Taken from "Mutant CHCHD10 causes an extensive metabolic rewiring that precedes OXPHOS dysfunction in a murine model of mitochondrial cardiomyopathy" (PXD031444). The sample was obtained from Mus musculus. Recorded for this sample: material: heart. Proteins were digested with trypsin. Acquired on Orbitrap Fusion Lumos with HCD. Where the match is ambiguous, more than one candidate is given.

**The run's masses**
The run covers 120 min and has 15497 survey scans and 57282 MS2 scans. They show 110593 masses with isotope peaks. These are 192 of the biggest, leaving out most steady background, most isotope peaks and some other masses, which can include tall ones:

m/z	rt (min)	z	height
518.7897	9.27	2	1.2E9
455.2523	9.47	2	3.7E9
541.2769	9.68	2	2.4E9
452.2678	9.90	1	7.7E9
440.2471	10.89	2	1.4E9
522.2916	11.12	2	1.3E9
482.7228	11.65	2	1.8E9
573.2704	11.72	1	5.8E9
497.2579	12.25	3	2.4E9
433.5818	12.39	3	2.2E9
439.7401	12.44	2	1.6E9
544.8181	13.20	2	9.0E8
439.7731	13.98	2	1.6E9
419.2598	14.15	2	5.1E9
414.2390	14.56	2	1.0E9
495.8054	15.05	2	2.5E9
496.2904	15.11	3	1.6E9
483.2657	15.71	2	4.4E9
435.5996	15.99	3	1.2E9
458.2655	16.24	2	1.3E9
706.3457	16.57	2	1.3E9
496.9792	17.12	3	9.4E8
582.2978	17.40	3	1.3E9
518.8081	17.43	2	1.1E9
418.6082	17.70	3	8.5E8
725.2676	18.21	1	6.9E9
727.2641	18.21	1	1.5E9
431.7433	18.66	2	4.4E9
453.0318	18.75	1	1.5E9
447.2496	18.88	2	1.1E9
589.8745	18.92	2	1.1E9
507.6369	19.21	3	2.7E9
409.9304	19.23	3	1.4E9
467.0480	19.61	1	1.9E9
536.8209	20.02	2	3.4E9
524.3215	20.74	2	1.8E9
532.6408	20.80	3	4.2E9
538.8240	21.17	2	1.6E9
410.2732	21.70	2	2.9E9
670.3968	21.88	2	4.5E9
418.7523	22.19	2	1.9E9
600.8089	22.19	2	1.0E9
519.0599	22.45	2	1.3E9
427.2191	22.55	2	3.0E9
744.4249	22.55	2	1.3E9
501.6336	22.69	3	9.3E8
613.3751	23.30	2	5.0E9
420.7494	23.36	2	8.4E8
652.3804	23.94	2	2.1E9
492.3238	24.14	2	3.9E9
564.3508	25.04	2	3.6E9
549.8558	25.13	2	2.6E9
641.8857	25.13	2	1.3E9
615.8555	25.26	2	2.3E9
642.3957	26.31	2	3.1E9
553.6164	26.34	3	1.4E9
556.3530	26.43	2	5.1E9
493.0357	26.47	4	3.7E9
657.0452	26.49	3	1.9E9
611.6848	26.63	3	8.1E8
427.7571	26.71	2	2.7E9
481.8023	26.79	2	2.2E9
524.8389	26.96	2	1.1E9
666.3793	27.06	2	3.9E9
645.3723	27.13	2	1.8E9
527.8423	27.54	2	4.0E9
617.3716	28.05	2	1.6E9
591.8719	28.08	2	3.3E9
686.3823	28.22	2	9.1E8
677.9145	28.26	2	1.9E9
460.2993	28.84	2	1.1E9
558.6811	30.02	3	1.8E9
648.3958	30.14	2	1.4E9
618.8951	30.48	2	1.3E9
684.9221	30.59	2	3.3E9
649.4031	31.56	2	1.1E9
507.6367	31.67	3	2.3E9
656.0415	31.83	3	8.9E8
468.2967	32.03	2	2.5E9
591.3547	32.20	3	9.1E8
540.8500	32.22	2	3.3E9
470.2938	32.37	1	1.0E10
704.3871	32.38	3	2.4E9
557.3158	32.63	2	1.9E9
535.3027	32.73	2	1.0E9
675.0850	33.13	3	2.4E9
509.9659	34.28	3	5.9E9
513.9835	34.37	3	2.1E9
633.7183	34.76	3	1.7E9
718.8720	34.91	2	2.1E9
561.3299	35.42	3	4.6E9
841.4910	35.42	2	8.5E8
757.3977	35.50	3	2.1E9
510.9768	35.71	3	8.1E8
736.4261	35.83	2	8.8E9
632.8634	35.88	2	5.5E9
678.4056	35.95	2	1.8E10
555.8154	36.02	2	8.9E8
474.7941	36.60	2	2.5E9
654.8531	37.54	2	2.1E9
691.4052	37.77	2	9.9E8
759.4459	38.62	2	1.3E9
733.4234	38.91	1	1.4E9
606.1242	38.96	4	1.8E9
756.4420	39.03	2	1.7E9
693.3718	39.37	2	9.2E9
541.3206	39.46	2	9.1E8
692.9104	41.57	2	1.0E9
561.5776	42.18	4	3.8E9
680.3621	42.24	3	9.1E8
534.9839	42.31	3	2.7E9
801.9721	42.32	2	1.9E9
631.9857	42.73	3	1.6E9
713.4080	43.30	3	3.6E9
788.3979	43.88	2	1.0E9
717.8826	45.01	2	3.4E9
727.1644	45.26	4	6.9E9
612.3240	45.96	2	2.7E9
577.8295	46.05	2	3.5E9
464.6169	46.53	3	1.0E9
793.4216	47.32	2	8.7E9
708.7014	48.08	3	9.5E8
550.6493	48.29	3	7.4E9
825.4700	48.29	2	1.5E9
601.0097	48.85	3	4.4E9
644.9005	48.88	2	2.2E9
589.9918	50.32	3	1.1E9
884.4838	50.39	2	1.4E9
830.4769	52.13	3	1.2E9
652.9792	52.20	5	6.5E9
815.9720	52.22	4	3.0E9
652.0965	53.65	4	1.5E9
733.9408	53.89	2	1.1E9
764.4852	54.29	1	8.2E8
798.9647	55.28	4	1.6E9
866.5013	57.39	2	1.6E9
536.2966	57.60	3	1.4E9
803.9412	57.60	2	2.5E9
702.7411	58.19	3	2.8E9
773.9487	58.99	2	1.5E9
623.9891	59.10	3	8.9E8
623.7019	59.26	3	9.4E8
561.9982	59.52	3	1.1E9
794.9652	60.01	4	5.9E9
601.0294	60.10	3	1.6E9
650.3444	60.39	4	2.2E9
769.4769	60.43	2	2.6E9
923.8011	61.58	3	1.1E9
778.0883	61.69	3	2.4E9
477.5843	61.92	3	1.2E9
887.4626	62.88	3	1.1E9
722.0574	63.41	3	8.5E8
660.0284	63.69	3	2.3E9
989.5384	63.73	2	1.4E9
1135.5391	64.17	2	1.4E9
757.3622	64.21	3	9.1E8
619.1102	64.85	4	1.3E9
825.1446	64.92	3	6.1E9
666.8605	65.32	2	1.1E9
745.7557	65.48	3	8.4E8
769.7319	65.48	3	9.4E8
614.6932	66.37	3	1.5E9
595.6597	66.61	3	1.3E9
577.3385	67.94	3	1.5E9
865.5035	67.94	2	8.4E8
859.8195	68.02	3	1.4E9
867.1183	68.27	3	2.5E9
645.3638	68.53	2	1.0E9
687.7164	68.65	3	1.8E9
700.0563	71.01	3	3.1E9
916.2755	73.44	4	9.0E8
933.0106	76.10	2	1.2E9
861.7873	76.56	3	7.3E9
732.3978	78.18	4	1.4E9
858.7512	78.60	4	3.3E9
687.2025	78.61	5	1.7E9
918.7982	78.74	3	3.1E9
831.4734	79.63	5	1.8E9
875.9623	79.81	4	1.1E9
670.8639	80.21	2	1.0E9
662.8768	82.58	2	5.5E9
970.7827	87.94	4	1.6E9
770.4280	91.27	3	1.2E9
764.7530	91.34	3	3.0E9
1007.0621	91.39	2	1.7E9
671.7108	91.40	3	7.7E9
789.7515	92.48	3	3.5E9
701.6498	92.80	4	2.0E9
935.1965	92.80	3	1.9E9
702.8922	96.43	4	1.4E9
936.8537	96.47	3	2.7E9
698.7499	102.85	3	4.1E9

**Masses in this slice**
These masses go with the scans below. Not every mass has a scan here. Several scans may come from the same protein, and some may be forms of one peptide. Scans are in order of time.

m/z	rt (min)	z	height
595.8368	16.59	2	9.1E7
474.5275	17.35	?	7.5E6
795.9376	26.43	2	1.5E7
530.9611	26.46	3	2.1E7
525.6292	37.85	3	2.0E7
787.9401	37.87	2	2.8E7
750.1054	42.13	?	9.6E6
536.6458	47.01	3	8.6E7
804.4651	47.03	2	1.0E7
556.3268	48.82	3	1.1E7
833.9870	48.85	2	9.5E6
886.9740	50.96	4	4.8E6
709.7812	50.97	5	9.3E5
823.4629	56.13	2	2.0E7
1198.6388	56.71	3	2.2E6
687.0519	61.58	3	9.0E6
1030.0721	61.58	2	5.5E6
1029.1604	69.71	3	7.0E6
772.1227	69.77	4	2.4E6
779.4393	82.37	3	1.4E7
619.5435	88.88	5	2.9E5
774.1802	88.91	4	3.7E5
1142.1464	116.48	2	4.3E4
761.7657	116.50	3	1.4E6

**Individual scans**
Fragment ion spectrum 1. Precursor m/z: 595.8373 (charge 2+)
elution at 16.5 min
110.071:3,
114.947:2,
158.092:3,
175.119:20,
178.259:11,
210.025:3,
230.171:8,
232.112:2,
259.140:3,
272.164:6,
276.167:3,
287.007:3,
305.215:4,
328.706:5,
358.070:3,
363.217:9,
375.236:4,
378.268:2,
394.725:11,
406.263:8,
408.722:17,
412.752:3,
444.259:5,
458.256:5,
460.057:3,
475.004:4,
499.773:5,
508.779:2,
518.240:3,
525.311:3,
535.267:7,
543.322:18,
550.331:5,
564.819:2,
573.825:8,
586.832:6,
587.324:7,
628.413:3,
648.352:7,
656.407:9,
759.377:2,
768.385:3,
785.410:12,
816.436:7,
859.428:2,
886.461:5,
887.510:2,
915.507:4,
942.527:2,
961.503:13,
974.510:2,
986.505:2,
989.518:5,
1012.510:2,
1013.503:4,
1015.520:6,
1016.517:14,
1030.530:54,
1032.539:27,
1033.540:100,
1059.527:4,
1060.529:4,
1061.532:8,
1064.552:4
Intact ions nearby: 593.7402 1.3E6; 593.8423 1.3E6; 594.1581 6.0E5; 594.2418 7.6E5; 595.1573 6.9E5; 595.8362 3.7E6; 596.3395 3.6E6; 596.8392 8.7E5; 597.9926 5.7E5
Candidate: [+304.2071]-THIC[+57.0215]VTR - 99%
Assigned peaks:
110.071:3 imm. H,
114.947:2 unknown,
158.092:3 y1-NH3+,
175.119:20 y1+,
178.259:11 unknown,
210.025:3 unknown,
230.171:8 unknown,
232.112:2 unknown,
259.140:3 y2-NH3+,
272.164:6 unknown,
276.167:3 y2+,
287.007:3 unknown,
305.215:4 tag ion,
328.706:5 unknown,
358.070:3 unknown,
363.217:9 unknown,
375.236:4 y3+,
378.268:2 a1+,
394.725:11 unknown,
406.263:8 b1+,
408.722:17 b4++,
412.752:3 unknown,
444.259:5 unknown,
458.256:5 b5++,
460.057:3 unknown,
475.004:4 unknown,
499.773:5 b6-H2O++,
508.779:2 b6++,
518.240:3 y4-NH3+,
525.311:3 b2-H2O+,
535.267:7 y4+,
543.322:18 b2+,
550.331:5 unknown,
564.819:2 unknown,
573.825:8 unknown,
586.832:6 parent-H2O++,
587.324:7 parent-NH3++,
628.413:3 a3+,
648.352:7 y5+,
656.407:9 b3+,
759.377:2 unknown,
768.385:3 y6-NH3+,
785.410:12 y6+,
816.436:7 b4+,
859.428:2 unknown,
886.461:5 unknown,
887.510:2 a5+,
915.507:4 b5+,
942.527:2 unknown,
961.503:13 unknown,
974.510:2 unknown,
986.505:2 unknown,
989.518:5 unknown,
1012.510:2 unknown,
1013.503:4 unknown,
1015.520:6 unknown,
1016.517:14 unknown,
1030.530:54 unknown,
1032.539:27 unknown,
1033.540:100 unknown,
1059.527:4 unknown,
1060.529:4 unknown,
1061.532:8 unknown,
1064.552:4 unknown

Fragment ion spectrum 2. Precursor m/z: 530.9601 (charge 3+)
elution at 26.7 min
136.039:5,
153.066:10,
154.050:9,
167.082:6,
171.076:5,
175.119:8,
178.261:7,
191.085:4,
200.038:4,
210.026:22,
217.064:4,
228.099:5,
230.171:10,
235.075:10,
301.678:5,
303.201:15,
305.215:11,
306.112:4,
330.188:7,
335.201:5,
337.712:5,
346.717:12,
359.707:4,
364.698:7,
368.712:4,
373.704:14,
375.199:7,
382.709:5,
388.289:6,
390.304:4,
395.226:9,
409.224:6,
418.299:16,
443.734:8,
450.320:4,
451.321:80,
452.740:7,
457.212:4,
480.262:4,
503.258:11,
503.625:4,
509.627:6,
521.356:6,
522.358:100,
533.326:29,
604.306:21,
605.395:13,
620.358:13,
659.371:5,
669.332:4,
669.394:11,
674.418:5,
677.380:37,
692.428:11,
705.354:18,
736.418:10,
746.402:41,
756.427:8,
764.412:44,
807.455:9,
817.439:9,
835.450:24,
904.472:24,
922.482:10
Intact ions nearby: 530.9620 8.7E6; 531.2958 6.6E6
Candidate: [+304.2071]-LDSGSASM[+15.9949]AK[+304.2071] - 99%
Assigned peaks:
136.039:5 unknown,
153.066:10 unknown,
154.050:9 unknown,
167.082:6 unknown,
171.076:5 unknown,
175.119:8 unknown,
178.261:7 unknown,
191.085:4 unknown,
200.038:4 unknown,
210.026:22 unknown,
217.064:4 int SM[+15.9949]-H2O,
228.099:5 unknown,
230.171:10 unknown,
235.075:10 int SM[+15.9949],
301.678:5 unknown,
303.201:15 y3-CH4SO++,
305.215:11 tag ion,
306.112:4 int ASM[+15.9949],
330.188:7 unknown,
335.201:5 y3++,
337.712:5 unknown,
346.717:12 unknown,
359.707:4 unknown,
364.698:7 unknown,
368.712:4 unknown,
373.704:14 unknown,
375.199:7 unknown,
382.709:5 unknown,
388.289:6 unknown,
390.304:4 a1+,
395.226:9 unknown,
409.224:6 unknown,
418.299:16 b1+,
443.734:8 unknown,
450.320:4 unknown,
451.321:80 y1+,
452.740:7 unknown,
457.212:4 unknown,
480.262:4 unknown,
503.258:11 unknown,
503.625:4 unknown,
509.627:6 parent-CH4SO+++,
521.356:6 unknown,
522.358:100 y2+,
533.326:29 b2+,
604.306:21 unknown,
605.395:13 y3-CH4SO+,
620.358:13 b3+,
659.371:5 b4-H2O+,
669.332:4 unknown,
669.394:11 y3+,
674.418:5 unknown,
677.380:37 b4+,
692.428:11 y4-CH4SO+,
705.354:18 unknown,
736.418:10 a5+,
746.402:41 b5-H2O+,
756.427:8 y4+,
764.412:44 b5+,
807.455:9 a6+,
817.439:9 b6-H2O+,
835.450:24 b6+,
904.472:24 b7-H2O+,
922.482:10 b7+

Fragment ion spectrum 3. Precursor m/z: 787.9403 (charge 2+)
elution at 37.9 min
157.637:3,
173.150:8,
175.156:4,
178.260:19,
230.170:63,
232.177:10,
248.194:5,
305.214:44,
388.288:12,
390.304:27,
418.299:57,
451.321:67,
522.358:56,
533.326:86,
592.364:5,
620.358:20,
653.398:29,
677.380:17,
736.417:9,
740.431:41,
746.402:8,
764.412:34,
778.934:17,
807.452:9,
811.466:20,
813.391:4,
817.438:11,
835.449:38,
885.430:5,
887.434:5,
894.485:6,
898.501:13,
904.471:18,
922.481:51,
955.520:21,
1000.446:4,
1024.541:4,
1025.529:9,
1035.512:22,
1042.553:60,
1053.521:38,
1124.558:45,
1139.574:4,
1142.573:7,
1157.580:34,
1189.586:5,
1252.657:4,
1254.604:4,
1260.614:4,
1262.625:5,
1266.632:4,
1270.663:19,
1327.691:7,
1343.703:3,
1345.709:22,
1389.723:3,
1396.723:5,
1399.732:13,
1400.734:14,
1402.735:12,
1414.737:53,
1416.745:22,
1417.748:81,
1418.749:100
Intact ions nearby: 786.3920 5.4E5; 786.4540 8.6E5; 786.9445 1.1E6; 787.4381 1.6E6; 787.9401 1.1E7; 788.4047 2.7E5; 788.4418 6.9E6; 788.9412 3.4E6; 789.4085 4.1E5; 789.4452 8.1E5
Relative to scan 2, the neutral mass is about 15.99 Da lighter. Shared peaks include that scan's b2+, b3+, b4+, b5+, b6+, b7+, y1+ and y2+. Moved by the same mass: scan 2's y3+ to 653.398, y4+ to 740.431.
Candidate: [+304.2071]-LDSGSASMAK[+304.2071] - 99%
Assigned peaks:
157.637:3 unknown,
173.150:8 unknown,
175.156:4 unknown,
178.260:19 unknown,
230.170:63 unknown,
232.177:10 unknown,
248.194:5 unknown,
305.214:44 tag ion,
388.288:12 unknown,
390.304:27 a1+,
418.299:57 b1+,
451.321:67 y1+,
522.358:56 y2+,
533.326:86 b2+,
592.364:5 a3+,
620.358:20 b3+,
653.398:29 y3+,
677.380:17 b4+,
736.417:9 a5+,
740.431:41 y4+,
746.402:8 b5-H2O+,
764.412:34 b5+,
778.934:17 parent-H2O++,
807.452:9 a6+,
811.466:20 y5+,
813.391:4 unknown,
817.438:11 b6-H2O+,
835.449:38 b6+,
885.430:5 unknown,
887.434:5 unknown,
894.485:6 a7+,
898.501:13 y6+,
904.471:18 b7-H2O+,
922.481:51 b7+,
955.520:21 y7+,
1000.446:4 unknown,
1024.541:4 y8-H2O+,
1025.529:9 y8-NH3+,
1035.512:22 b8-H2O+,
1042.553:60 y8+,
1053.521:38 b8+,
1124.558:45 b9+,
1139.574:4 y9-H2O+,
1142.573:7 unknown,
1157.580:34 y9+,
1189.586:5 unknown,
1252.657:4 unknown,
1254.604:4 unknown,
1260.614:4 unknown,
1262.625:5 unknown,
1266.632:4 unknown,
1270.663:19 unknown,
1327.691:7 unknown,
1343.703:3 unknown,
1345.709:22 unknown,
1389.723:3 unknown,
1396.723:5 unknown,
1399.732:13 unknown,
1400.734:14 unknown,
1402.735:12 unknown,
1414.737:53 unknown,
1416.745:22 unknown,
1417.748:81 unknown,
1418.749:100 unknown

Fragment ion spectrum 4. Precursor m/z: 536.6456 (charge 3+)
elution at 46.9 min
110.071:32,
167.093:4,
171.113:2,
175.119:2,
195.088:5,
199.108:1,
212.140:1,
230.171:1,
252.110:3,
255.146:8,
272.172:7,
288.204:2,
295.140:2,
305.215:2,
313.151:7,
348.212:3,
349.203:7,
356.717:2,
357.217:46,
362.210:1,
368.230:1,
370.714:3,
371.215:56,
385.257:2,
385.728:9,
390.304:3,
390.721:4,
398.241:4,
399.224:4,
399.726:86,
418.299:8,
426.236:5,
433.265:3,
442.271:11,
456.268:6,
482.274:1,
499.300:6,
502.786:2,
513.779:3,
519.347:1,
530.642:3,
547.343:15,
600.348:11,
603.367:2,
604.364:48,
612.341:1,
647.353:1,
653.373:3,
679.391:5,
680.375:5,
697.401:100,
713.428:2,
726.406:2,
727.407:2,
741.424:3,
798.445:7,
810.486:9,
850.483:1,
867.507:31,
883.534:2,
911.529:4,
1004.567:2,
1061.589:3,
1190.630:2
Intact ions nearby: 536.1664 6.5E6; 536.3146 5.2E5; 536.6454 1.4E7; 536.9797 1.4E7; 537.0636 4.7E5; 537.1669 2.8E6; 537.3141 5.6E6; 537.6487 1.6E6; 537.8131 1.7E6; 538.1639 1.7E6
Candidate: [+304.2071]-LEGHGLPTNLPR - 99%
Assigned peaks:
110.071:32 imm. H,
167.093:4 int GH-CO,
171.113:2 int GL,
175.119:2 y1+,
195.088:5 int GH,
199.108:1 int PT,
212.140:1 unknown,
230.171:1 unknown,
252.110:3 int GHG,
255.146:8 y2-NH3+,
272.172:7 y2+,
288.204:2 unknown,
295.140:2 int PTN-H2O,
305.215:2 tag ion,
313.151:7 int PTN,
348.212:3 unknown,
349.203:7 y6++,
356.717:2 unknown,
357.217:46 unknown,
362.210:1 b4-H2O++,
368.230:1 y3-NH3+,
370.714:3 unknown,
371.215:56 b4++,
385.257:2 y3+,
385.728:9 unknown,
390.304:3 a1+,
390.721:4 b5-H2O++,
398.241:4 unknown,
399.224:4 unknown,
399.726:86 b5++,
418.299:8 b1+,
426.236:5 int LPTN,
433.265:3 unknown,
442.271:11 unknown,
456.268:6 b6++,
482.274:1 y4-NH3+,
499.300:6 y4+,
502.786:2 y9++,
513.779:3 unknown,
519.347:1 a2+,
530.642:3 parent-H2O+++,
547.343:15 b2+,
600.348:11 y5+,
603.367:2 unknown,
604.364:48 b3+,
612.341:1 b9++,
647.353:1 unknown,
653.373:3 unknown,
679.391:5 y6-H2O+,
680.375:5 y6-NH3+,
697.401:100 y6+,
713.428:2 a4+,
726.406:2 unknown,
727.407:2 unknown,
741.424:3 b4+,
798.445:7 b5+,
810.486:9 y7+,
850.483:1 y8-NH3+,
867.507:31 y8+,
883.534:2 a6+,
911.529:4 b6+,
1004.567:2 y9+,
1061.589:3 y10+,
1190.630:2 y11+

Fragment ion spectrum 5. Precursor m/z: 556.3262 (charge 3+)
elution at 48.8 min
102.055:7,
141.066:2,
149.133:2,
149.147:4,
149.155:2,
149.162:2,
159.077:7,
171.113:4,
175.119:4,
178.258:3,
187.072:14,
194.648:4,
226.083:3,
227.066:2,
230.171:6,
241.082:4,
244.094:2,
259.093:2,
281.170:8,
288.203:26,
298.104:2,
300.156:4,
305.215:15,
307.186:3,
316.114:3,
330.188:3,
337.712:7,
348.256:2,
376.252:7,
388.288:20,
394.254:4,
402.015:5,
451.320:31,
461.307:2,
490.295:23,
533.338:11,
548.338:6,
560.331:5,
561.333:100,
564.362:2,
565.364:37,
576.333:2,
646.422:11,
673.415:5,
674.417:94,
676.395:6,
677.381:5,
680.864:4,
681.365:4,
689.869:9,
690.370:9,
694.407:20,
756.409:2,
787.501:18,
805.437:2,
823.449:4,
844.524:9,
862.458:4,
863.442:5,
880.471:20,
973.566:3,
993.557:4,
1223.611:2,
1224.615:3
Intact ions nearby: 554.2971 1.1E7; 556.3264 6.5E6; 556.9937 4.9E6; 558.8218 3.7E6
Candidate: [+304.2071]-ANALLGEENK[+304.2071] - 99%
Assigned peaks:
102.055:7 imm. E,
141.066:2 unknown,
149.133:2 unknown,
149.147:4 unknown,
149.155:2 unknown,
149.162:2 unknown,
159.077:7 int GE-CO,
171.113:4 int LG,
175.119:4 unknown,
178.258:3 unknown,
187.072:14 int GE,
194.648:4 unknown,
226.083:3 int EN-H2O,
227.066:2 unknown,
230.171:6 unknown,
241.082:4 int EE-H2O,
244.094:2 int EN,
259.093:2 int EE,
281.170:8 unknown,
288.203:26 unknown,
298.104:2 int GEE-H2O,
300.156:4 int LGE,
305.215:15 tag ion,
307.186:3 unknown,
316.114:3 int GEE,
330.188:3 unknown,
337.712:7 unknown,
348.256:2 a1+,
376.252:7 b1+,
388.288:20 unknown,
394.254:4 unknown,
402.015:5 unknown,
451.320:31 y1+,
461.307:2 unknown,
490.295:23 b2+,
533.338:11 a3+,
548.338:6 y2-NH3+,
560.331:5 unknown,
561.333:100 b3+,
564.362:2 unknown,
565.364:37 y2+,
576.333:2 unknown,
646.422:11 a4+,
673.415:5 unknown,
674.417:94 b4+,
676.395:6 y3-H2O+,
677.381:5 y3-NH3+,
680.864:4 unknown,
681.365:4 unknown,
689.869:9 unknown,
690.370:9 unknown,
694.407:20 y3+,
756.409:2 unknown,
787.501:18 b5+,
805.437:2 y4-H2O+,
823.449:4 y4+,
844.524:9 b6+,
862.458:4 y5-H2O+,
863.442:5 y5-NH3+,
880.471:20 y5+,
973.566:3 b7+,
993.557:4 y6+,
1223.611:2 unknown,
1224.615:3 unknown

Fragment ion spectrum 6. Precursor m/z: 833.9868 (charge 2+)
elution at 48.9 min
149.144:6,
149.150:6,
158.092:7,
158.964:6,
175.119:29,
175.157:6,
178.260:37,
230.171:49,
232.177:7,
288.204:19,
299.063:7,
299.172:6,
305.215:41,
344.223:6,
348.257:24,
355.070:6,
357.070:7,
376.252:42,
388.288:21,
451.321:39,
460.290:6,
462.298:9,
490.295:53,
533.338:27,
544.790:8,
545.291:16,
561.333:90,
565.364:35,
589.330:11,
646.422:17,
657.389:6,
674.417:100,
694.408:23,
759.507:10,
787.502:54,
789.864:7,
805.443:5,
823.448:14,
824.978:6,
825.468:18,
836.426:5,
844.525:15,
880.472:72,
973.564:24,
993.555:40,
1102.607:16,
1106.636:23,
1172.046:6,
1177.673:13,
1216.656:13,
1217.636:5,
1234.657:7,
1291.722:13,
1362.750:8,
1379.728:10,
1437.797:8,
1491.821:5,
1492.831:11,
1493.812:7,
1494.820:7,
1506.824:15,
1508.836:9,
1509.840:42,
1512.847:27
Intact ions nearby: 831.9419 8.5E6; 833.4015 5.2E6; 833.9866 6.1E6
The same neutral mass as scan 5, at another charge and at about the same time. Shared peaks include that scan's b6+, b7+, y1+, y2+, y3+, y4+, y5+ and y6+.
Candidate: [+304.2071]-ANALLGEENK[+304.2071] - 99%
Assigned peaks:
149.144:6 unknown,
149.150:6 unknown,
158.092:7 unknown,
158.964:6 unknown,
175.119:29 unknown,
175.157:6 unknown,
178.260:37 unknown,
230.171:49 unknown,
232.177:7 unknown,
288.204:19 unknown,
299.063:7 unknown,
299.172:6 int NAL,
305.215:41 tag ion,
344.223:6 unknown,
348.257:24 a1+,
355.070:6 unknown,
357.070:7 unknown,
376.252:42 b1+,
388.288:21 unknown,
451.321:39 y1+,
460.290:6 unknown,
462.298:9 a2+,
490.295:53 b2+,
533.338:27 a3+,
544.790:8 unknown,
545.291:16 unknown,
561.333:90 b3+,
565.364:35 y2+,
589.330:11 unknown,
646.422:17 a4+,
657.389:6 b4-NH3+,
674.417:100 b4+,
694.408:23 y3+,
759.507:10 a5+,
787.502:54 b5+,
789.864:7 unknown,
805.443:5 y4-H2O+,
823.448:14 y4+,
824.978:6 parent-H2O++,
825.468:18 parent-NH3++,
836.426:5 unknown,
844.525:15 b6+,
880.472:72 y5+,
973.564:24 b7+,
993.555:40 y6+,
1102.607:16 b8+,
1106.636:23 y7+,
1172.046:6 unknown,
1177.673:13 y8+,
1216.656:13 b9+,
1217.636:5 unknown,
1234.657:7 unknown,
1291.722:13 y9+,
1362.750:8 unknown,
1379.728:10 unknown,
1437.797:8 unknown,
1491.821:5 unknown,
1492.831:11 unknown,
1493.812:7 unknown,
1494.820:7 unknown,
1506.824:15 unknown,
1508.836:9 unknown,
1509.840:42 unknown,
1512.847:27 unknown

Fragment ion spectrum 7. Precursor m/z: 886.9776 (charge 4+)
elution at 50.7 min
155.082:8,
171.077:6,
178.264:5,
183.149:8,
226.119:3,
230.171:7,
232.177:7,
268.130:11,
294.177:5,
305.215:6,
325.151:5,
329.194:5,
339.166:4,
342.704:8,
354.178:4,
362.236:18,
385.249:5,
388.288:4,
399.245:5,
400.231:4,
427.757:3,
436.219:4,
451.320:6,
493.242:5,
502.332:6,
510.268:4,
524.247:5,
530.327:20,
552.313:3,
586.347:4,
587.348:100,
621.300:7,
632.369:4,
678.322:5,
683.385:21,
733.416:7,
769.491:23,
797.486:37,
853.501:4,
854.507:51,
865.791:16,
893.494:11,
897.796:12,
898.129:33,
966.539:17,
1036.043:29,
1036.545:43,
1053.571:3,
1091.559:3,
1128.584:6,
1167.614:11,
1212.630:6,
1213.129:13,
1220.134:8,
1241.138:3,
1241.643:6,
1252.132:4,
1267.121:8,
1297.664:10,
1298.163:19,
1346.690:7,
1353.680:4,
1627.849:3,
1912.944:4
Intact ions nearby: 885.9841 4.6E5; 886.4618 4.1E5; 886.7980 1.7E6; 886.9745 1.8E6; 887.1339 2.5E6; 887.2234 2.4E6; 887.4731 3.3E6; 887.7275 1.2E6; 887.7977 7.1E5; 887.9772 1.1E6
Candidate: [+304.2071]-GPAGPIGPP[+15.9949]GPAGQP[+15.9949]GDK[+304.2071]GEGGSP[+15.9949]GLP[+15.9949]GIAGPR - 70%
Assigned peaks:
155.082:8 int GP,
171.077:6 int P[+15.9949]G,
178.264:5 unknown,
183.149:8 unknown,
226.119:3 int PAG,
230.171:7 unknown,
232.177:7 unknown,
268.130:11 int GPP[+15.9949],
294.177:5 unknown,
305.215:6 tag ion,
325.151:5 int GPP[+15.9949]G,
329.194:5 y3+,
339.166:4 int P[+15.9949]GPA,
342.704:8 unknown,
354.178:4 int PAGQ,
362.236:18 b1+,
385.249:5 unknown,
388.288:4 unknown,
399.245:5 unknown,
400.231:4 y4+,
427.757:3 unknown,
436.219:4 int PP[+15.9949]GPA,
451.320:6 unknown,
493.242:5 int PP[+15.9949]GPAG,
502.332:6 a3+,
510.268:4 unknown,
524.247:5 int P[+15.9949]GPAGQ,
530.327:20 b3+,
552.313:3 unknown,
586.347:4 unknown,
587.348:100 b4+,
621.300:7 unknown,
632.369:4 unknown,
678.322:5 unknown,
683.385:21 y7+,
733.416:7 unknown,
769.491:23 a6+,
797.486:37 b6+,
853.501:4 unknown,
854.507:51 b7+,
865.791:16 unknown,
893.494:11 y16++,
897.796:12 y26+++,
898.129:33 y26+++ 13C,
966.539:17 y10+,
1036.043:29 y19++,
1036.545:43 y11-NH3+,
1053.571:3 y11+,
1091.559:3 y20-NH3++,
1128.584:6 y21++,
1167.614:11 y13+,
1212.630:6 y23++,
1213.129:13 y23++ 13C,
1220.134:8 unknown,
1241.138:3 y24++,
1241.643:6 y24++ 13C,
1252.132:4 unknown,
1267.121:8 unknown,
1297.664:10 y25++,
1298.163:19 y25++ 13C,
1346.690:7 b24++,
1353.680:4 y15+,
1627.849:3 b16-NH3+,
1912.944:4 unknown

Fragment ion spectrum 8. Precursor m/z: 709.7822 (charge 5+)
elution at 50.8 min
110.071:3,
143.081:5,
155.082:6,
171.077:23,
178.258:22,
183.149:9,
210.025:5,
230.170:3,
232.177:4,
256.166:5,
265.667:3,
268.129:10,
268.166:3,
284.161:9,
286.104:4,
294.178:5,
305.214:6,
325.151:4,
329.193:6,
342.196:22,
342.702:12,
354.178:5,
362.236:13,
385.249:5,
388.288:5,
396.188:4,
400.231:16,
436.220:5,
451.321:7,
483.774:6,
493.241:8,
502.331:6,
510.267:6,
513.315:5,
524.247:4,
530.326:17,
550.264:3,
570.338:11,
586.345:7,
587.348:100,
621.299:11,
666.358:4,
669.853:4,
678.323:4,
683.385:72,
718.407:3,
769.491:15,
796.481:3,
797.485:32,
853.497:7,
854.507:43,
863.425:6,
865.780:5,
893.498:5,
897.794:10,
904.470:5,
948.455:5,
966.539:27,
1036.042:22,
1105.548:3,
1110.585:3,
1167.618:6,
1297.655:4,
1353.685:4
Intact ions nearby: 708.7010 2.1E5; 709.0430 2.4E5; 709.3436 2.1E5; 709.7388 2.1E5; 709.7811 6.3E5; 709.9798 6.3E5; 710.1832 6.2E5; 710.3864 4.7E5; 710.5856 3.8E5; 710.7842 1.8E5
Candidate: [+304.2071]-GPAGPIGPP[+15.9949]GPAGQP[+15.9949]GDK[+304.2071]GEGGSP[+15.9949]GLP[+15.9949]GIAGPR - 60%
Assigned peaks:
110.071:3 unknown,
143.081:5 int P[+15.9949]G-CO,
155.082:6 int GP,
171.077:23 int P[+15.9949]G,
178.258:22 unknown,
183.149:9 unknown,
210.025:5 unknown,
230.170:3 unknown,
232.177:4 unknown,
256.166:5 unknown,
265.667:3 unknown,
268.129:10 int GPP[+15.9949],
268.166:3 int GPI,
284.161:9 int P[+15.9949]GL,
286.104:4 int P[+15.9949]GD,
294.178:5 unknown,
305.214:6 tag ion,
325.151:4 int GPP[+15.9949]G,
329.193:6 y3+,
342.196:22 y7++,
342.702:12 unknown,
354.178:5 int PAGQ,
362.236:13 b1+,
385.249:5 unknown,
388.288:5 unknown,
396.188:4 int P[+15.9949]GPAG,
400.231:16 y4+,
436.220:5 int PP[+15.9949]GPA,
451.321:7 unknown,
483.774:6 y10++,
493.241:8 int PP[+15.9949]GPAG,
502.331:6 a3+,
510.267:6 unknown,
513.315:5 y5+,
524.247:4 int P[+15.9949]GPAGQ,
530.326:17 b3+,
550.264:3 unknown,
570.338:11 y6+,
586.345:7 unknown,
587.348:100 b4+,
621.299:11 unknown,
666.358:4 y7-NH3+,
669.853:4 unknown,
678.323:4 unknown,
683.385:72 y7+,
718.407:3 int P[+15.9949]GDK[+304.2071],
769.491:15 a6+,
796.481:3 unknown,
797.485:32 b6+,
853.497:7 y9+,
854.507:43 b7+,
863.425:6 unknown,
865.780:5 unknown,
893.498:5 y16++,
897.794:10 y26+++,
904.470:5 int P[+15.9949]GDK[+304.2071]GE,
948.455:5 unknown,
966.539:27 y10+,
1036.042:22 y19++,
1105.548:3 unknown,
1110.585:3 y12+,
1167.618:6 y13+,
1297.655:4 y25++,
1353.685:4 y15+

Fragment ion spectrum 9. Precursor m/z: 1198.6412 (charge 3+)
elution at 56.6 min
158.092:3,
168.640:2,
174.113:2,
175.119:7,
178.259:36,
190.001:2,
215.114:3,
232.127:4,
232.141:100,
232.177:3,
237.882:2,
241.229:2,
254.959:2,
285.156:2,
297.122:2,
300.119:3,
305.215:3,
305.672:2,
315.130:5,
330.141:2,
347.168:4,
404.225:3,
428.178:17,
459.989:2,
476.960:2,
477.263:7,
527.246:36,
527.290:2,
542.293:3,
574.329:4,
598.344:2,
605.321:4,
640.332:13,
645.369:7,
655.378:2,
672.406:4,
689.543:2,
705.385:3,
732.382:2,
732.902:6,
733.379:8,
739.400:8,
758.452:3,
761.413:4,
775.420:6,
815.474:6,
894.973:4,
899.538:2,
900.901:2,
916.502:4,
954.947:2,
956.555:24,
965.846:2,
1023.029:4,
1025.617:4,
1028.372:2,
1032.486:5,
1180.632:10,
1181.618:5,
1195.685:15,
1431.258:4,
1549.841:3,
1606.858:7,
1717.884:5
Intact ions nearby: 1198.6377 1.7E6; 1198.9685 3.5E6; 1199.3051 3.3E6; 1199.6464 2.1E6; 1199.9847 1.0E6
Candidate: [+304.2071]-GDAGQP[+15.9949]GEK[+304.2071]GPP[+15.9949]GAQGPP[+15.9949]GSP[+15.9949]GPLGIAGLTGAR - 35%
Assigned peaks:
158.092:3 y1-NH3+,
168.640:2 unknown,
174.113:2 unknown,
175.119:7 y1+,
178.259:36 unknown,
190.001:2 unknown,
215.114:3 unknown,
232.127:4 unknown,
232.141:100 unknown,
232.177:3 unknown,
237.882:2 unknown,
241.229:2 unknown,
254.959:2 unknown,
285.156:2 unknown,
297.122:2 unknown,
300.119:3 int P[+15.9949]GE,
305.215:3 tag ion,
305.672:2 unknown,
315.130:5 int GSP[+15.9949]G,
330.141:2 unknown,
347.168:4 unknown,
404.225:3 y4+,
428.178:17 int QP[+15.9949]GE,
459.989:2 unknown,
476.960:2 unknown,
477.263:7 b2+,
527.246:36 unknown,
527.290:2 unknown,
542.293:3 unknown,
574.329:4 y6+,
598.344:2 y13++,
605.321:4 b4+,
640.332:13 unknown,
645.369:7 y7+,
655.378:2 unknown,
672.406:4 unknown,
689.543:2 unknown,
705.385:3 a5+,
732.382:2 unknown,
732.902:6 b9++,
733.379:8 b5+,
739.400:8 unknown,
758.452:3 y8+,
761.413:4 b10++,
775.420:6 y17++,
815.474:6 y9+,
894.973:4 b13++,
899.538:2 unknown,
900.901:2 unknown,
916.502:4 unknown,
954.947:2 unknown,
956.555:24 unknown,
965.846:2 unknown,
1023.029:4 b16++,
1025.617:4 y11+,
1028.372:2 unknown,
1032.486:5 b8+,
1180.632:10 unknown,
1181.618:5 unknown,
1195.685:15 y13+,
1431.258:4 y28++,
1549.841:3 y17+,
1606.858:7 y18+,
1717.884:5 y19-NH3+

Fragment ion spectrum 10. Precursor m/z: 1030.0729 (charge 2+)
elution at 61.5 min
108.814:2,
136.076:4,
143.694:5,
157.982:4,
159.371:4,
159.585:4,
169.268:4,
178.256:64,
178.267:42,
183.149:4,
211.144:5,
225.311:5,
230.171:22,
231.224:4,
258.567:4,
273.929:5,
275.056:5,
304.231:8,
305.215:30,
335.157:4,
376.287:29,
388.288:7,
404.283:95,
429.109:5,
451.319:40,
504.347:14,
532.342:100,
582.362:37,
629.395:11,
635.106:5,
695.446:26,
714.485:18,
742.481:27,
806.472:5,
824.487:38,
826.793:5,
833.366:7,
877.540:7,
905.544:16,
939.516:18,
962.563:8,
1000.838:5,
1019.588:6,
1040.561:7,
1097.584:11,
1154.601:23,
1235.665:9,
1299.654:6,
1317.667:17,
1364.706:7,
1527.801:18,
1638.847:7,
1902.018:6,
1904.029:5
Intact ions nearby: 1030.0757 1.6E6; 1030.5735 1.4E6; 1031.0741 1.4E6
Candidate: [+304.2071]-VQPIYGGTN[+0.9840]EIMK[+304.2071] - 99%
Assigned peaks:
108.814:2 unknown,
136.076:4 imm. Y,
143.694:5 unknown,
157.982:4 unknown,
159.371:4 unknown,
159.585:4 unknown,
169.268:4 unknown,
178.256:64 unknown,
178.267:42 unknown,
183.149:4 int PI-CO,
211.144:5 int PI,
225.311:5 unknown,
230.171:22 unknown,
231.224:4 unknown,
258.567:4 unknown,
273.929:5 unknown,
275.056:5 unknown,
304.231:8 unknown,
305.215:30 tag ion,
335.157:4 unknown,
376.287:29 a1+,
388.288:7 unknown,
404.283:95 b1+,
429.109:5 unknown,
451.319:40 y1+,
504.347:14 a2+,
532.342:100 b2+,
582.362:37 y2+,
629.395:11 b3+,
635.106:5 unknown,
695.446:26 y3+,
714.485:18 a4+,
742.481:27 b4+,
806.472:5 y4-H2O+,
824.487:38 y4+,
826.793:5 unknown,
833.366:7 unknown,
877.540:7 unknown,
905.544:16 b5+,
939.516:18 y5+,
962.563:8 b6+,
1000.838:5 unknown,
1019.588:6 b7+,
1040.561:7 y6+,
1097.584:11 y7+,
1154.601:23 y8+,
1235.665:9 b9+,
1299.654:6 y9-H2O+,
1317.667:17 y9+,
1364.706:7 b10+,
1527.801:18 y11+,
1638.847:7 y12-NH3+,
1902.018:6 unknown,
1904.029:5 unknown

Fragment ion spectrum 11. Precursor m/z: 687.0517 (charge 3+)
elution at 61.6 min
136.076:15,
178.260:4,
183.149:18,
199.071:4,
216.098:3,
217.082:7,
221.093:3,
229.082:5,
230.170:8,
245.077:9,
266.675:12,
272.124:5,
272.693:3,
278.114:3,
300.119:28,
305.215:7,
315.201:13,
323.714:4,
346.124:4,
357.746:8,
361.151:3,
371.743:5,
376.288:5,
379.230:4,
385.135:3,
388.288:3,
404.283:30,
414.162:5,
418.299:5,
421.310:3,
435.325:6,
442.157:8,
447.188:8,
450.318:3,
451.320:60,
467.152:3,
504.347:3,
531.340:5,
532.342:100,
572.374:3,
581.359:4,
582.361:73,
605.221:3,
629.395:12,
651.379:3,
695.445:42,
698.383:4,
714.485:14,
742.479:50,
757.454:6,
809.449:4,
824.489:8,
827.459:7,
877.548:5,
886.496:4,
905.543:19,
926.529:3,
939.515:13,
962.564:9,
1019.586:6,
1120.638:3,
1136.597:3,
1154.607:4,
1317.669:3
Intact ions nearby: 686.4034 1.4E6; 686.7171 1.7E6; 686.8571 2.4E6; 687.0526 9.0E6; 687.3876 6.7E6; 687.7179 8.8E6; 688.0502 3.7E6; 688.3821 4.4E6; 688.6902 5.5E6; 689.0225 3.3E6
The same neutral mass as scan 10, in a different charge state and at about the same time. Recurring here: scan 10's b7+, y1+, y2+, y3+, y4+, y5+, y8+ and y9+.
Candidate: [+304.2071]-VQPIYGGTN[+0.9840]EIMK[+304.2071] - 99%
Assigned peaks:
136.076:15 imm. Y,
178.260:4 unknown,
183.149:18 unknown,
199.071:4 int TN[+0.9840]-H2O,
216.098:3 int GGT,
217.082:7 int TN[+0.9840],
221.093:3 int YG,
229.082:5 unknown,
230.170:8 unknown,
245.077:9 int N[+0.9840]E,
266.675:12 unknown,
272.124:5 unknown,
272.693:3 unknown,
278.114:3 int YGG,
300.119:28 unknown,
305.215:7 tag ion,
315.201:13 unknown,
323.714:4 unknown,
346.124:4 int TN[+0.9840]E,
357.746:8 unknown,
361.151:3 unknown,
371.743:5 unknown,
376.288:5 a1+,
379.230:4 unknown,
385.135:3 unknown,
388.288:3 unknown,
404.283:30 b1+,
414.162:5 unknown,
418.299:5 unknown,
421.310:3 unknown,
435.325:6 unknown,
442.157:8 unknown,
447.188:8 unknown,
450.318:3 unknown,
451.320:60 y1+,
467.152:3 unknown,
504.347:3 a2+,
531.340:5 unknown,
532.342:100 b2+,
572.374:3 unknown,
581.359:4 unknown,
582.361:73 y2+,
605.221:3 unknown,
629.395:12 b3+,
651.379:3 unknown,
695.445:42 y3+,
698.383:4 unknown,
714.485:14 a4+,
742.479:50 b4+,
757.454:6 unknown,
809.449:4 unknown,
824.489:8 y4+,
827.459:7 unknown,
877.548:5 a5+,
886.496:4 unknown,
905.543:19 b5+,
926.529:3 unknown,
939.515:13 y5+,
962.564:9 b6+,
1019.586:6 b7+,
1120.638:3 b8+,
1136.597:3 y8-H2O+,
1154.607:4 y8+,
1317.669:3 y9+

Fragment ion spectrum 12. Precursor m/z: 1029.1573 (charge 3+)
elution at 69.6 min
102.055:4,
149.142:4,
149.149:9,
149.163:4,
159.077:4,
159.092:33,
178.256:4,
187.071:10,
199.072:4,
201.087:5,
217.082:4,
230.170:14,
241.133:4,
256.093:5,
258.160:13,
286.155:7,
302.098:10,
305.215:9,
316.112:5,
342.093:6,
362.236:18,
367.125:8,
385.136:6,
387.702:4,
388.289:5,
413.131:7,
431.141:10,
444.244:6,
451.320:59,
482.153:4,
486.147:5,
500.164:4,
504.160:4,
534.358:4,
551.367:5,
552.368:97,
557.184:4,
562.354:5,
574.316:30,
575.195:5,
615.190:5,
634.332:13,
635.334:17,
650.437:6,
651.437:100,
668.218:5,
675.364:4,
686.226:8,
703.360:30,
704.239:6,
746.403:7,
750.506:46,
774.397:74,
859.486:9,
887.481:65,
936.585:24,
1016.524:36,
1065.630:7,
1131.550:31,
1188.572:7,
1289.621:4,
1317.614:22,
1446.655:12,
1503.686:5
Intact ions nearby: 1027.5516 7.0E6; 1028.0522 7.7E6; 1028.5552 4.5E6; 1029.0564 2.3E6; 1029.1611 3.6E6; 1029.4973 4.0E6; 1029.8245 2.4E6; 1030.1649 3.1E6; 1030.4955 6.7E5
Candidate: [+304.2071]-GPDEAIEDGEEGSEDDAEWVVTK[+304.2071] - 99%
Assigned peaks:
102.055:4 imm. E,
149.142:4 unknown,
149.149:9 unknown,
149.163:4 unknown,
159.077:4 int GE-CO,
159.092:33 imm. W,
178.256:4 unknown,
187.071:10 int GE,
199.072:4 int SE-H2O,
201.087:5 int EA,
217.082:4 int SE,
230.170:14 unknown,
241.133:4 unknown,
256.093:5 unknown,
258.160:13 int WV-CO,
286.155:7 int WV,
302.098:10 int EDG,
305.215:9 tag ion,
316.112:5 int DEA,
342.093:6 unknown,
362.236:18 b1+,
367.125:8 unknown,
385.136:6 unknown,
387.702:4 unknown,
388.289:5 unknown,
413.131:7 unknown,
431.141:10 int EDGE,
444.244:6 unknown,
451.320:59 y1+,
482.153:4 unknown,
486.147:5 unknown,
500.164:4 unknown,
504.160:4 unknown,
534.358:4 y2-H2O+,
551.367:5 unknown,
552.368:97 y2+,
557.184:4 unknown,
562.354:5 unknown,
574.316:30 b3+,
575.195:5 unknown,
615.190:5 unknown,
634.332:13 unknown,
635.334:17 unknown,
650.437:6 unknown,
651.437:100 y3+,
668.218:5 unknown,
675.364:4 a4+,
686.226:8 unknown,
703.360:30 b4+,
704.239:6 unknown,
746.403:7 a5+,
750.506:46 y4+,
774.397:74 b5+,
859.486:9 a6+,
887.481:65 b6+,
936.585:24 y5+,
1016.524:36 b7+,
1065.630:7 y6+,
1131.550:31 b8+,
1188.572:7 b9+,
1289.621:4 a10+,
1317.614:22 b10+,
1446.655:12 b11+,
1503.686:5 b12+

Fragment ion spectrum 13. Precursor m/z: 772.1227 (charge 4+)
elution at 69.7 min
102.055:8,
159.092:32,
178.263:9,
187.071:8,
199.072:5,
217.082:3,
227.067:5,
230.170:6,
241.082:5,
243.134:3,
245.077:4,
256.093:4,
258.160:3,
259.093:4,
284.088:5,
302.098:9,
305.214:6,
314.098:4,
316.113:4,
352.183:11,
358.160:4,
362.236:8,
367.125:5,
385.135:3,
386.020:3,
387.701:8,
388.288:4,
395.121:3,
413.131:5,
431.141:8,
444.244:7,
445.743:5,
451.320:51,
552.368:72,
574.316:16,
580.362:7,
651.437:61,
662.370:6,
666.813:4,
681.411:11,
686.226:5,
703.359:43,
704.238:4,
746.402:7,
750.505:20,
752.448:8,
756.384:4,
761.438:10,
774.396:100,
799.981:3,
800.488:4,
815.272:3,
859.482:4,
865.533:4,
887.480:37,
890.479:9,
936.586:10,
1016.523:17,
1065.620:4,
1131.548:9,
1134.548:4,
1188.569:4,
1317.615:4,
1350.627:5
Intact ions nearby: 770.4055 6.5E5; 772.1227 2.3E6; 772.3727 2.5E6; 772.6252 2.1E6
Same neutral mass as scan 12, in a different charge state and at about the same time. The peaks in common include scan 12's b9+, b10+, y1+, y2+, y3+, y4+, y5+ and y6+.
Candidate: [+304.2071]-GPDEAIEDGEEGSEDDAEWVVTK[+304.2071] - 99%
Assigned peaks:
102.055:8 imm. E,
159.092:32 imm. W,
178.263:9 unknown,
187.071:8 int GE,
199.072:5 int SE-H2O,
217.082:3 int SE,
227.067:5 int DE-H2O,
230.170:6 unknown,
241.082:5 int EE-H2O,
243.134:3 int IE,
245.077:4 int DE,
256.093:4 unknown,
258.160:3 unknown,
259.093:4 int EE,
284.088:5 int EDG-H2O,
302.098:9 int EDG,
305.214:6 tag ion,
314.098:4 unknown,
316.113:4 int DEA,
352.183:11 unknown,
358.160:4 int IED,
362.236:8 b1+,
367.125:5 unknown,
385.135:3 unknown,
386.020:3 unknown,
387.701:8 unknown,
388.288:4 unknown,
395.121:3 unknown,
413.131:5 unknown,
431.141:8 int EDGE,
444.244:7 unknown,
445.743:5 unknown,
451.320:51 y1+,
552.368:72 y2+,
574.316:16 b3+,
580.362:7 unknown,
651.437:61 y3+,
662.370:6 unknown,
666.813:4 unknown,
681.411:11 unknown,
686.226:5 unknown,
703.359:43 b4+,
704.238:4 unknown,
746.402:7 a5+,
750.505:20 y4+,
752.448:8 unknown,
756.384:4 b5-H2O+,
761.438:10 unknown,
774.396:100 b5+,
799.981:3 unknown,
800.488:4 unknown,
815.272:3 unknown,
859.482:4 a6+,
865.533:4 unknown,
887.480:37 b6+,
890.479:9 unknown,
936.586:10 y5+,
1016.523:17 b7+,
1065.620:4 y6+,
1131.548:9 b8+,
1134.548:4 unknown,
1188.569:4 b9+,
1317.615:4 b10+,
1350.627:5 unknown

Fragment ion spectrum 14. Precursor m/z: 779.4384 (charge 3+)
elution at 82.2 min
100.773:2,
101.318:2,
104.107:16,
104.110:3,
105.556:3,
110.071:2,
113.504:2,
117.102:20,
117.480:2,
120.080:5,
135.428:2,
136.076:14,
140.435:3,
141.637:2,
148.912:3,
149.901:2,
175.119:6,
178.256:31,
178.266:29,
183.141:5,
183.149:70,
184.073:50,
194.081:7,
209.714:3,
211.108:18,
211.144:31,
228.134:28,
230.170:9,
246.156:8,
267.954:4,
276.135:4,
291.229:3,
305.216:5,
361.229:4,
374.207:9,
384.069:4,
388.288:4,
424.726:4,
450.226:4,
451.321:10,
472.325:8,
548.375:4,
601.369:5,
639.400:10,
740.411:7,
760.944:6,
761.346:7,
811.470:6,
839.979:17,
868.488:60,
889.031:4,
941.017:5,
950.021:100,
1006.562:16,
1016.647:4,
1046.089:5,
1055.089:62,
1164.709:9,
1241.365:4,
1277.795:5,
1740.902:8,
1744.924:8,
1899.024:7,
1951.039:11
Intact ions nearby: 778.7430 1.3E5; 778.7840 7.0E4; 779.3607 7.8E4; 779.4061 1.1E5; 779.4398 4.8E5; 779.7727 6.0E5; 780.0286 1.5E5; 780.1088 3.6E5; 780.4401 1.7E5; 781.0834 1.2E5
Candidate: VQPIYGGTNEIMK[+304.2071]ELIAR - 99%
Assigned peaks:
100.773:2 unknown,
101.318:2 unknown,
104.107:16 unknown,
104.110:3 unknown,
105.556:3 unknown,
110.071:2 unknown,
113.504:2 unknown,
117.102:20 unknown,
117.480:2 unknown,
120.080:5 unknown,
135.428:2 unknown,
136.076:14 imm. Y,
140.435:3 unknown,
141.637:2 unknown,
148.912:3 unknown,
149.901:2 unknown,
175.119:6 y1+,
178.256:31 unknown,
178.266:29 unknown,
183.141:5 unknown,
183.149:70 int PI-CO,
184.073:50 unknown,
194.081:7 unknown,
209.714:3 unknown,
211.108:18 b2-NH3+,
211.144:31 int PI,
228.134:28 b2+,
230.170:9 unknown,
246.156:8 y2+,
267.954:4 unknown,
276.135:4 unknown,
291.229:3 unknown,
305.216:5 tag ion,
361.229:4 unknown,
374.207:9 int PIY,
384.069:4 unknown,
388.288:4 unknown,
424.726:4 unknown,
450.226:4 unknown,
451.321:10 unknown,
472.325:8 y4+,
548.375:4 unknown,
601.369:5 y5+,
639.400:10 y8++,
740.411:7 unknown,
760.944:6 y10++,
761.346:7 unknown,
811.470:6 y11++,
839.979:17 y12++,
868.488:60 unknown,
889.031:4 unknown,
941.017:5 y14-H2O++,
950.021:100 y14++,
1006.562:16 y15++,
1016.647:4 y6-NH3+,
1046.089:5 unknown,
1055.089:62 y16++,
1164.709:9 y7+,
1241.365:4 unknown,
1277.795:5 y8+,
1740.902:8 unknown,
1744.924:8 unknown,
1899.024:7 y14+,
1951.039:11 unknown

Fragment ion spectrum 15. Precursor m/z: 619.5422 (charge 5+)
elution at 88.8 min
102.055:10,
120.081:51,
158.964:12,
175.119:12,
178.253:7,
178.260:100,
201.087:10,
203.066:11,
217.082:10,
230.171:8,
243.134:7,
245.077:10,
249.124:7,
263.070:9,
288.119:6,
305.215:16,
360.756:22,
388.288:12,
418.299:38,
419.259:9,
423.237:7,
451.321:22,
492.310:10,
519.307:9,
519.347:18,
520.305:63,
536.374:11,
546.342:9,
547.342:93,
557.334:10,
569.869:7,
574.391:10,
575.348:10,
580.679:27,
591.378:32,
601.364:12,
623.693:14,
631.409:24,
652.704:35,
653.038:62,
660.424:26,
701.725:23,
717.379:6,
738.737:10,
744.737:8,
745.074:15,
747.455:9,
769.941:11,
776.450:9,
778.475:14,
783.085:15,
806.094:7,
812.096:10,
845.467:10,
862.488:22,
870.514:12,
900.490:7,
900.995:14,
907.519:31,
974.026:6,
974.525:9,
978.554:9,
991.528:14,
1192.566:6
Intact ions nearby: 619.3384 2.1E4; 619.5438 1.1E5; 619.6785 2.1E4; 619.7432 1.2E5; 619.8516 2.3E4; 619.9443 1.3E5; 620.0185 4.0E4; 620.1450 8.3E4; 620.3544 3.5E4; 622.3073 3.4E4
Candidate: [+304.2071]-LEISDEFSEAIGALRGHEDK[+304.2071]IR - 99%
Assigned peaks:
102.055:10 imm. E,
120.081:51 imm. F,
158.964:12 unknown,
175.119:12 y1+,
178.253:7 unknown,
178.260:100 unknown,
201.087:10 int EA,
203.066:11 int SD,
217.082:10 int SE,
230.171:8 unknown,
243.134:7 int EI,
245.077:10 int DE,
249.124:7 unknown,
263.070:9 unknown,
288.119:6 int SEA,
305.215:16 tag ion,
360.756:22 y3++,
388.288:12 unknown,
418.299:38 b1+,
419.259:9 unknown,
423.237:7 unknown,
451.321:22 unknown,
492.310:10 unknown,
519.307:9 y11+++,
519.347:18 a2+,
520.305:63 unknown,
536.374:11 unknown,
546.342:9 unknown,
547.342:93 b2+,
557.334:10 unknown,
569.869:7 unknown,
574.391:10 unknown,
575.348:10 unknown,
580.679:27 y13+++,
591.378:32 unknown,
601.364:12 unknown,
623.693:14 y14+++,
631.409:24 unknown,
652.704:35 y15+++,
653.038:62 y15+++ 13C,
660.424:26 b3+,
701.725:23 y16+++,
717.379:6 unknown,
738.737:10 unknown,
744.737:8 y17+++,
745.074:15 y17+++ 13C,
747.455:9 b4+,
769.941:11 y11-NH3++,
776.450:9 unknown,
778.475:14 unknown,
783.085:15 y18+++,
806.094:7 unknown,
812.096:10 y19+++,
845.467:10 unknown,
862.488:22 b5+,
870.514:12 y13++,
900.490:7 unknown,
900.995:14 unknown,
907.519:31 unknown,
974.026:6 unknown,
974.525:9 unknown,
978.554:9 y15++,
991.528:14 b6+,
1192.566:6 unknown
Likely interfering peptide: [+304.2071]-VGLGFELEA [z=2] - b3+ 574.391, b4+ 631.409, b5+ 778.475, b6+ 907.519

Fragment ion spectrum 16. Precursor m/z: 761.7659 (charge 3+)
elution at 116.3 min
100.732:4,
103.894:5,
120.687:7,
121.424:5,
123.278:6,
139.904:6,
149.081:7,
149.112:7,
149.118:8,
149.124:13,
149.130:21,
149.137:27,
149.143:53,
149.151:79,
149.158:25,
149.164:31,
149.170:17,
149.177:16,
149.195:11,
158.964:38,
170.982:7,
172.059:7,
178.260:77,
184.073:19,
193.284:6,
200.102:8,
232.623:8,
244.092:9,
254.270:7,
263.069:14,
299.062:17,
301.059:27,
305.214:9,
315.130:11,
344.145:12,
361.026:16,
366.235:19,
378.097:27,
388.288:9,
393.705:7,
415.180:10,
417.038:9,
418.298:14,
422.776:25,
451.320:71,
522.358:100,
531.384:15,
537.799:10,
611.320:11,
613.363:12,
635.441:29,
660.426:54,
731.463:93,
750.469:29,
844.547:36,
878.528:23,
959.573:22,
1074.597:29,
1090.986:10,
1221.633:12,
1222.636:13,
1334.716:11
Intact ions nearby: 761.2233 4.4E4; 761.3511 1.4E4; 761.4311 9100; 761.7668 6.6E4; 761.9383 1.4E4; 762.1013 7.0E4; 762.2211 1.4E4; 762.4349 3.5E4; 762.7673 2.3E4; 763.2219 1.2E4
Candidate: [+304.2071]-LLEALDDM[+15.9949]LAQDIAK[+304.2071] - 99%
Assigned peaks:
100.732:4 unknown,
103.894:5 unknown,
120.687:7 unknown,
121.424:5 unknown,
123.278:6 unknown,
139.904:6 unknown,
149.081:7 unknown,
149.112:7 unknown,
149.118:8 unknown,
149.124:13 unknown,
149.130:21 unknown,
149.137:27 unknown,
149.143:53 unknown,
149.151:79 unknown,
149.158:25 unknown,
149.164:31 unknown,
149.170:17 unknown,
149.177:16 unknown,
149.195:11 unknown,
158.964:38 unknown,
170.982:7 unknown,
172.059:7 unknown,
178.260:77 unknown,
184.073:19 unknown,
193.284:6 unknown,
200.102:8 int AQ,
232.623:8 unknown,
244.092:9 int QD,
254.270:7 unknown,
263.069:14 int DM[+15.9949],
299.062:17 unknown,
301.059:27 unknown,
305.214:9 tag ion,
315.130:11 int AQD,
344.145:12 int LDD,
361.026:16 unknown,
366.235:19 unknown,
378.097:27 int DDM[+15.9949],
388.288:9 unknown,
393.705:7 unknown,
415.180:10 int ALDD,
417.038:9 unknown,
418.298:14 b1+,
422.776:25 unknown,
451.320:71 y1+,
522.358:100 y2+,
531.384:15 b2+,
537.799:10 unknown,
611.320:11 unknown,
613.363:12 unknown,
635.441:29 y3+,
660.426:54 b3+,
731.463:93 b4+,
750.469:29 y4+,
844.547:36 b5+,
878.528:23 y5+,
959.573:22 b6+,
1074.597:29 b7+,
1090.986:10 unknown,
1221.633:12 b8+,
1222.636:13 b8+ 13C,
1334.716:11 b9+

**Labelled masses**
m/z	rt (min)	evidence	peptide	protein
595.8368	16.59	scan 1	[+304.2071]-THIC[+57.0215]VTR	Acadl
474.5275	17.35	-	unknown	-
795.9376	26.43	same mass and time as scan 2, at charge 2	[+304.2071]-LDSGSASM[+15.9949]AK[+304.2071]	Acadl
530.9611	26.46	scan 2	[+304.2071]-LDSGSASM[+15.9949]AK[+304.2071]	Acadl
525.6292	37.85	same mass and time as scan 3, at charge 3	[+304.2071]-LDSGSASMAK[+304.2071]	Acadl
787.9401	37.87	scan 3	[+304.2071]-LDSGSASMAK[+304.2071]	Acadl
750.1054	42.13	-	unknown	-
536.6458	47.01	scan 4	[+304.2071]-LEGHGLPTNLPR	Ehd2
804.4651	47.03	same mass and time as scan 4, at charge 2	[+304.2071]-LEGHGLPTNLPR	Ehd2
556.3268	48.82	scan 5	[+304.2071]-ANALLGEENK[+304.2071]	Acadl
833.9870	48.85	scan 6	[+304.2071]-ANALLGEENK[+304.2071]	Acadl
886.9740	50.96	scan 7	[+304.2071]-GPAGPIGPP[+15.9949]GPAGQP[+15.9949]GDK[+304.2071]GEGGSP[+15.9949]GLP[+15.9949]GIAGPR (uncertain)	Col3a1, if the peptide is right
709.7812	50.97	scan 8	[+304.2071]-GPAGPIGPP[+15.9949]GPAGQP[+15.9949]GDK[+304.2071]GEGGSP[+15.9949]GLP[+15.9949]GIAGPR (uncertain)	Col3a1, if the peptide is right
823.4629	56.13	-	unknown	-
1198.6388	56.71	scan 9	[+304.2071]-GDAGQP[+15.9949]GEK[+304.2071]GPP[+15.9949]GAQGPP[+15.9949]GSP[+15.9949]GPLGIAGLTGAR (only a guess)	Col3a1, if the peptide is right
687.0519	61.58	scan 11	[+304.2071]-VQPIYGGTN[+0.9840]EIMK[+304.2071]	Acadl
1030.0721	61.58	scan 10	[+304.2071]-VQPIYGGTN[+0.9840]EIMK[+304.2071]	Acadl
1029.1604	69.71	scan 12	[+304.2071]-GPDEAIEDGEEGSEDDAEWVVTK[+304.2071]	Ehd2
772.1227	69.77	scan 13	[+304.2071]-GPDEAIEDGEEGSEDDAEWVVTK[+304.2071]	Ehd2
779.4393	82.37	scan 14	VQPIYGGTNEIMK[+304.2071]ELIAR	Acadl
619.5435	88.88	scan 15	[+304.2071]-LEISDEFSEAIGALRGHEDK[+304.2071]IR	Ehd2
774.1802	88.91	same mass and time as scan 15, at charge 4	[+304.2071]-LEISDEFSEAIGALRGHEDK[+304.2071]IR	Ehd2
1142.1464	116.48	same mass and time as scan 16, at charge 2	[+304.2071]-LLEALDDM[+15.9949]LAQDIAK[+304.2071]	Ehd2
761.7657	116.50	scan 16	[+304.2071]-LLEALDDM[+15.9949]LAQDIAK[+304.2071]	Ehd2

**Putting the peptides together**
- Scans 1, 2, 3, 5, 6, 10, 11 and 14: 5 peptides of Long-chain specific acyl-CoA dehydrogenase, mitochondrial (Acadl, P51174). These scans cover residues 270-279, 339-345, 360-369 and 407-424 of its 430 residues.
- Scans 4, 12, 13, 15 and 16: 4 peptides of EH domain-containing protein 2 (Ehd2, Q8BH64). These scans cover residues 194-215, 378-392, 426-448 and 517-528 of its 543 residues.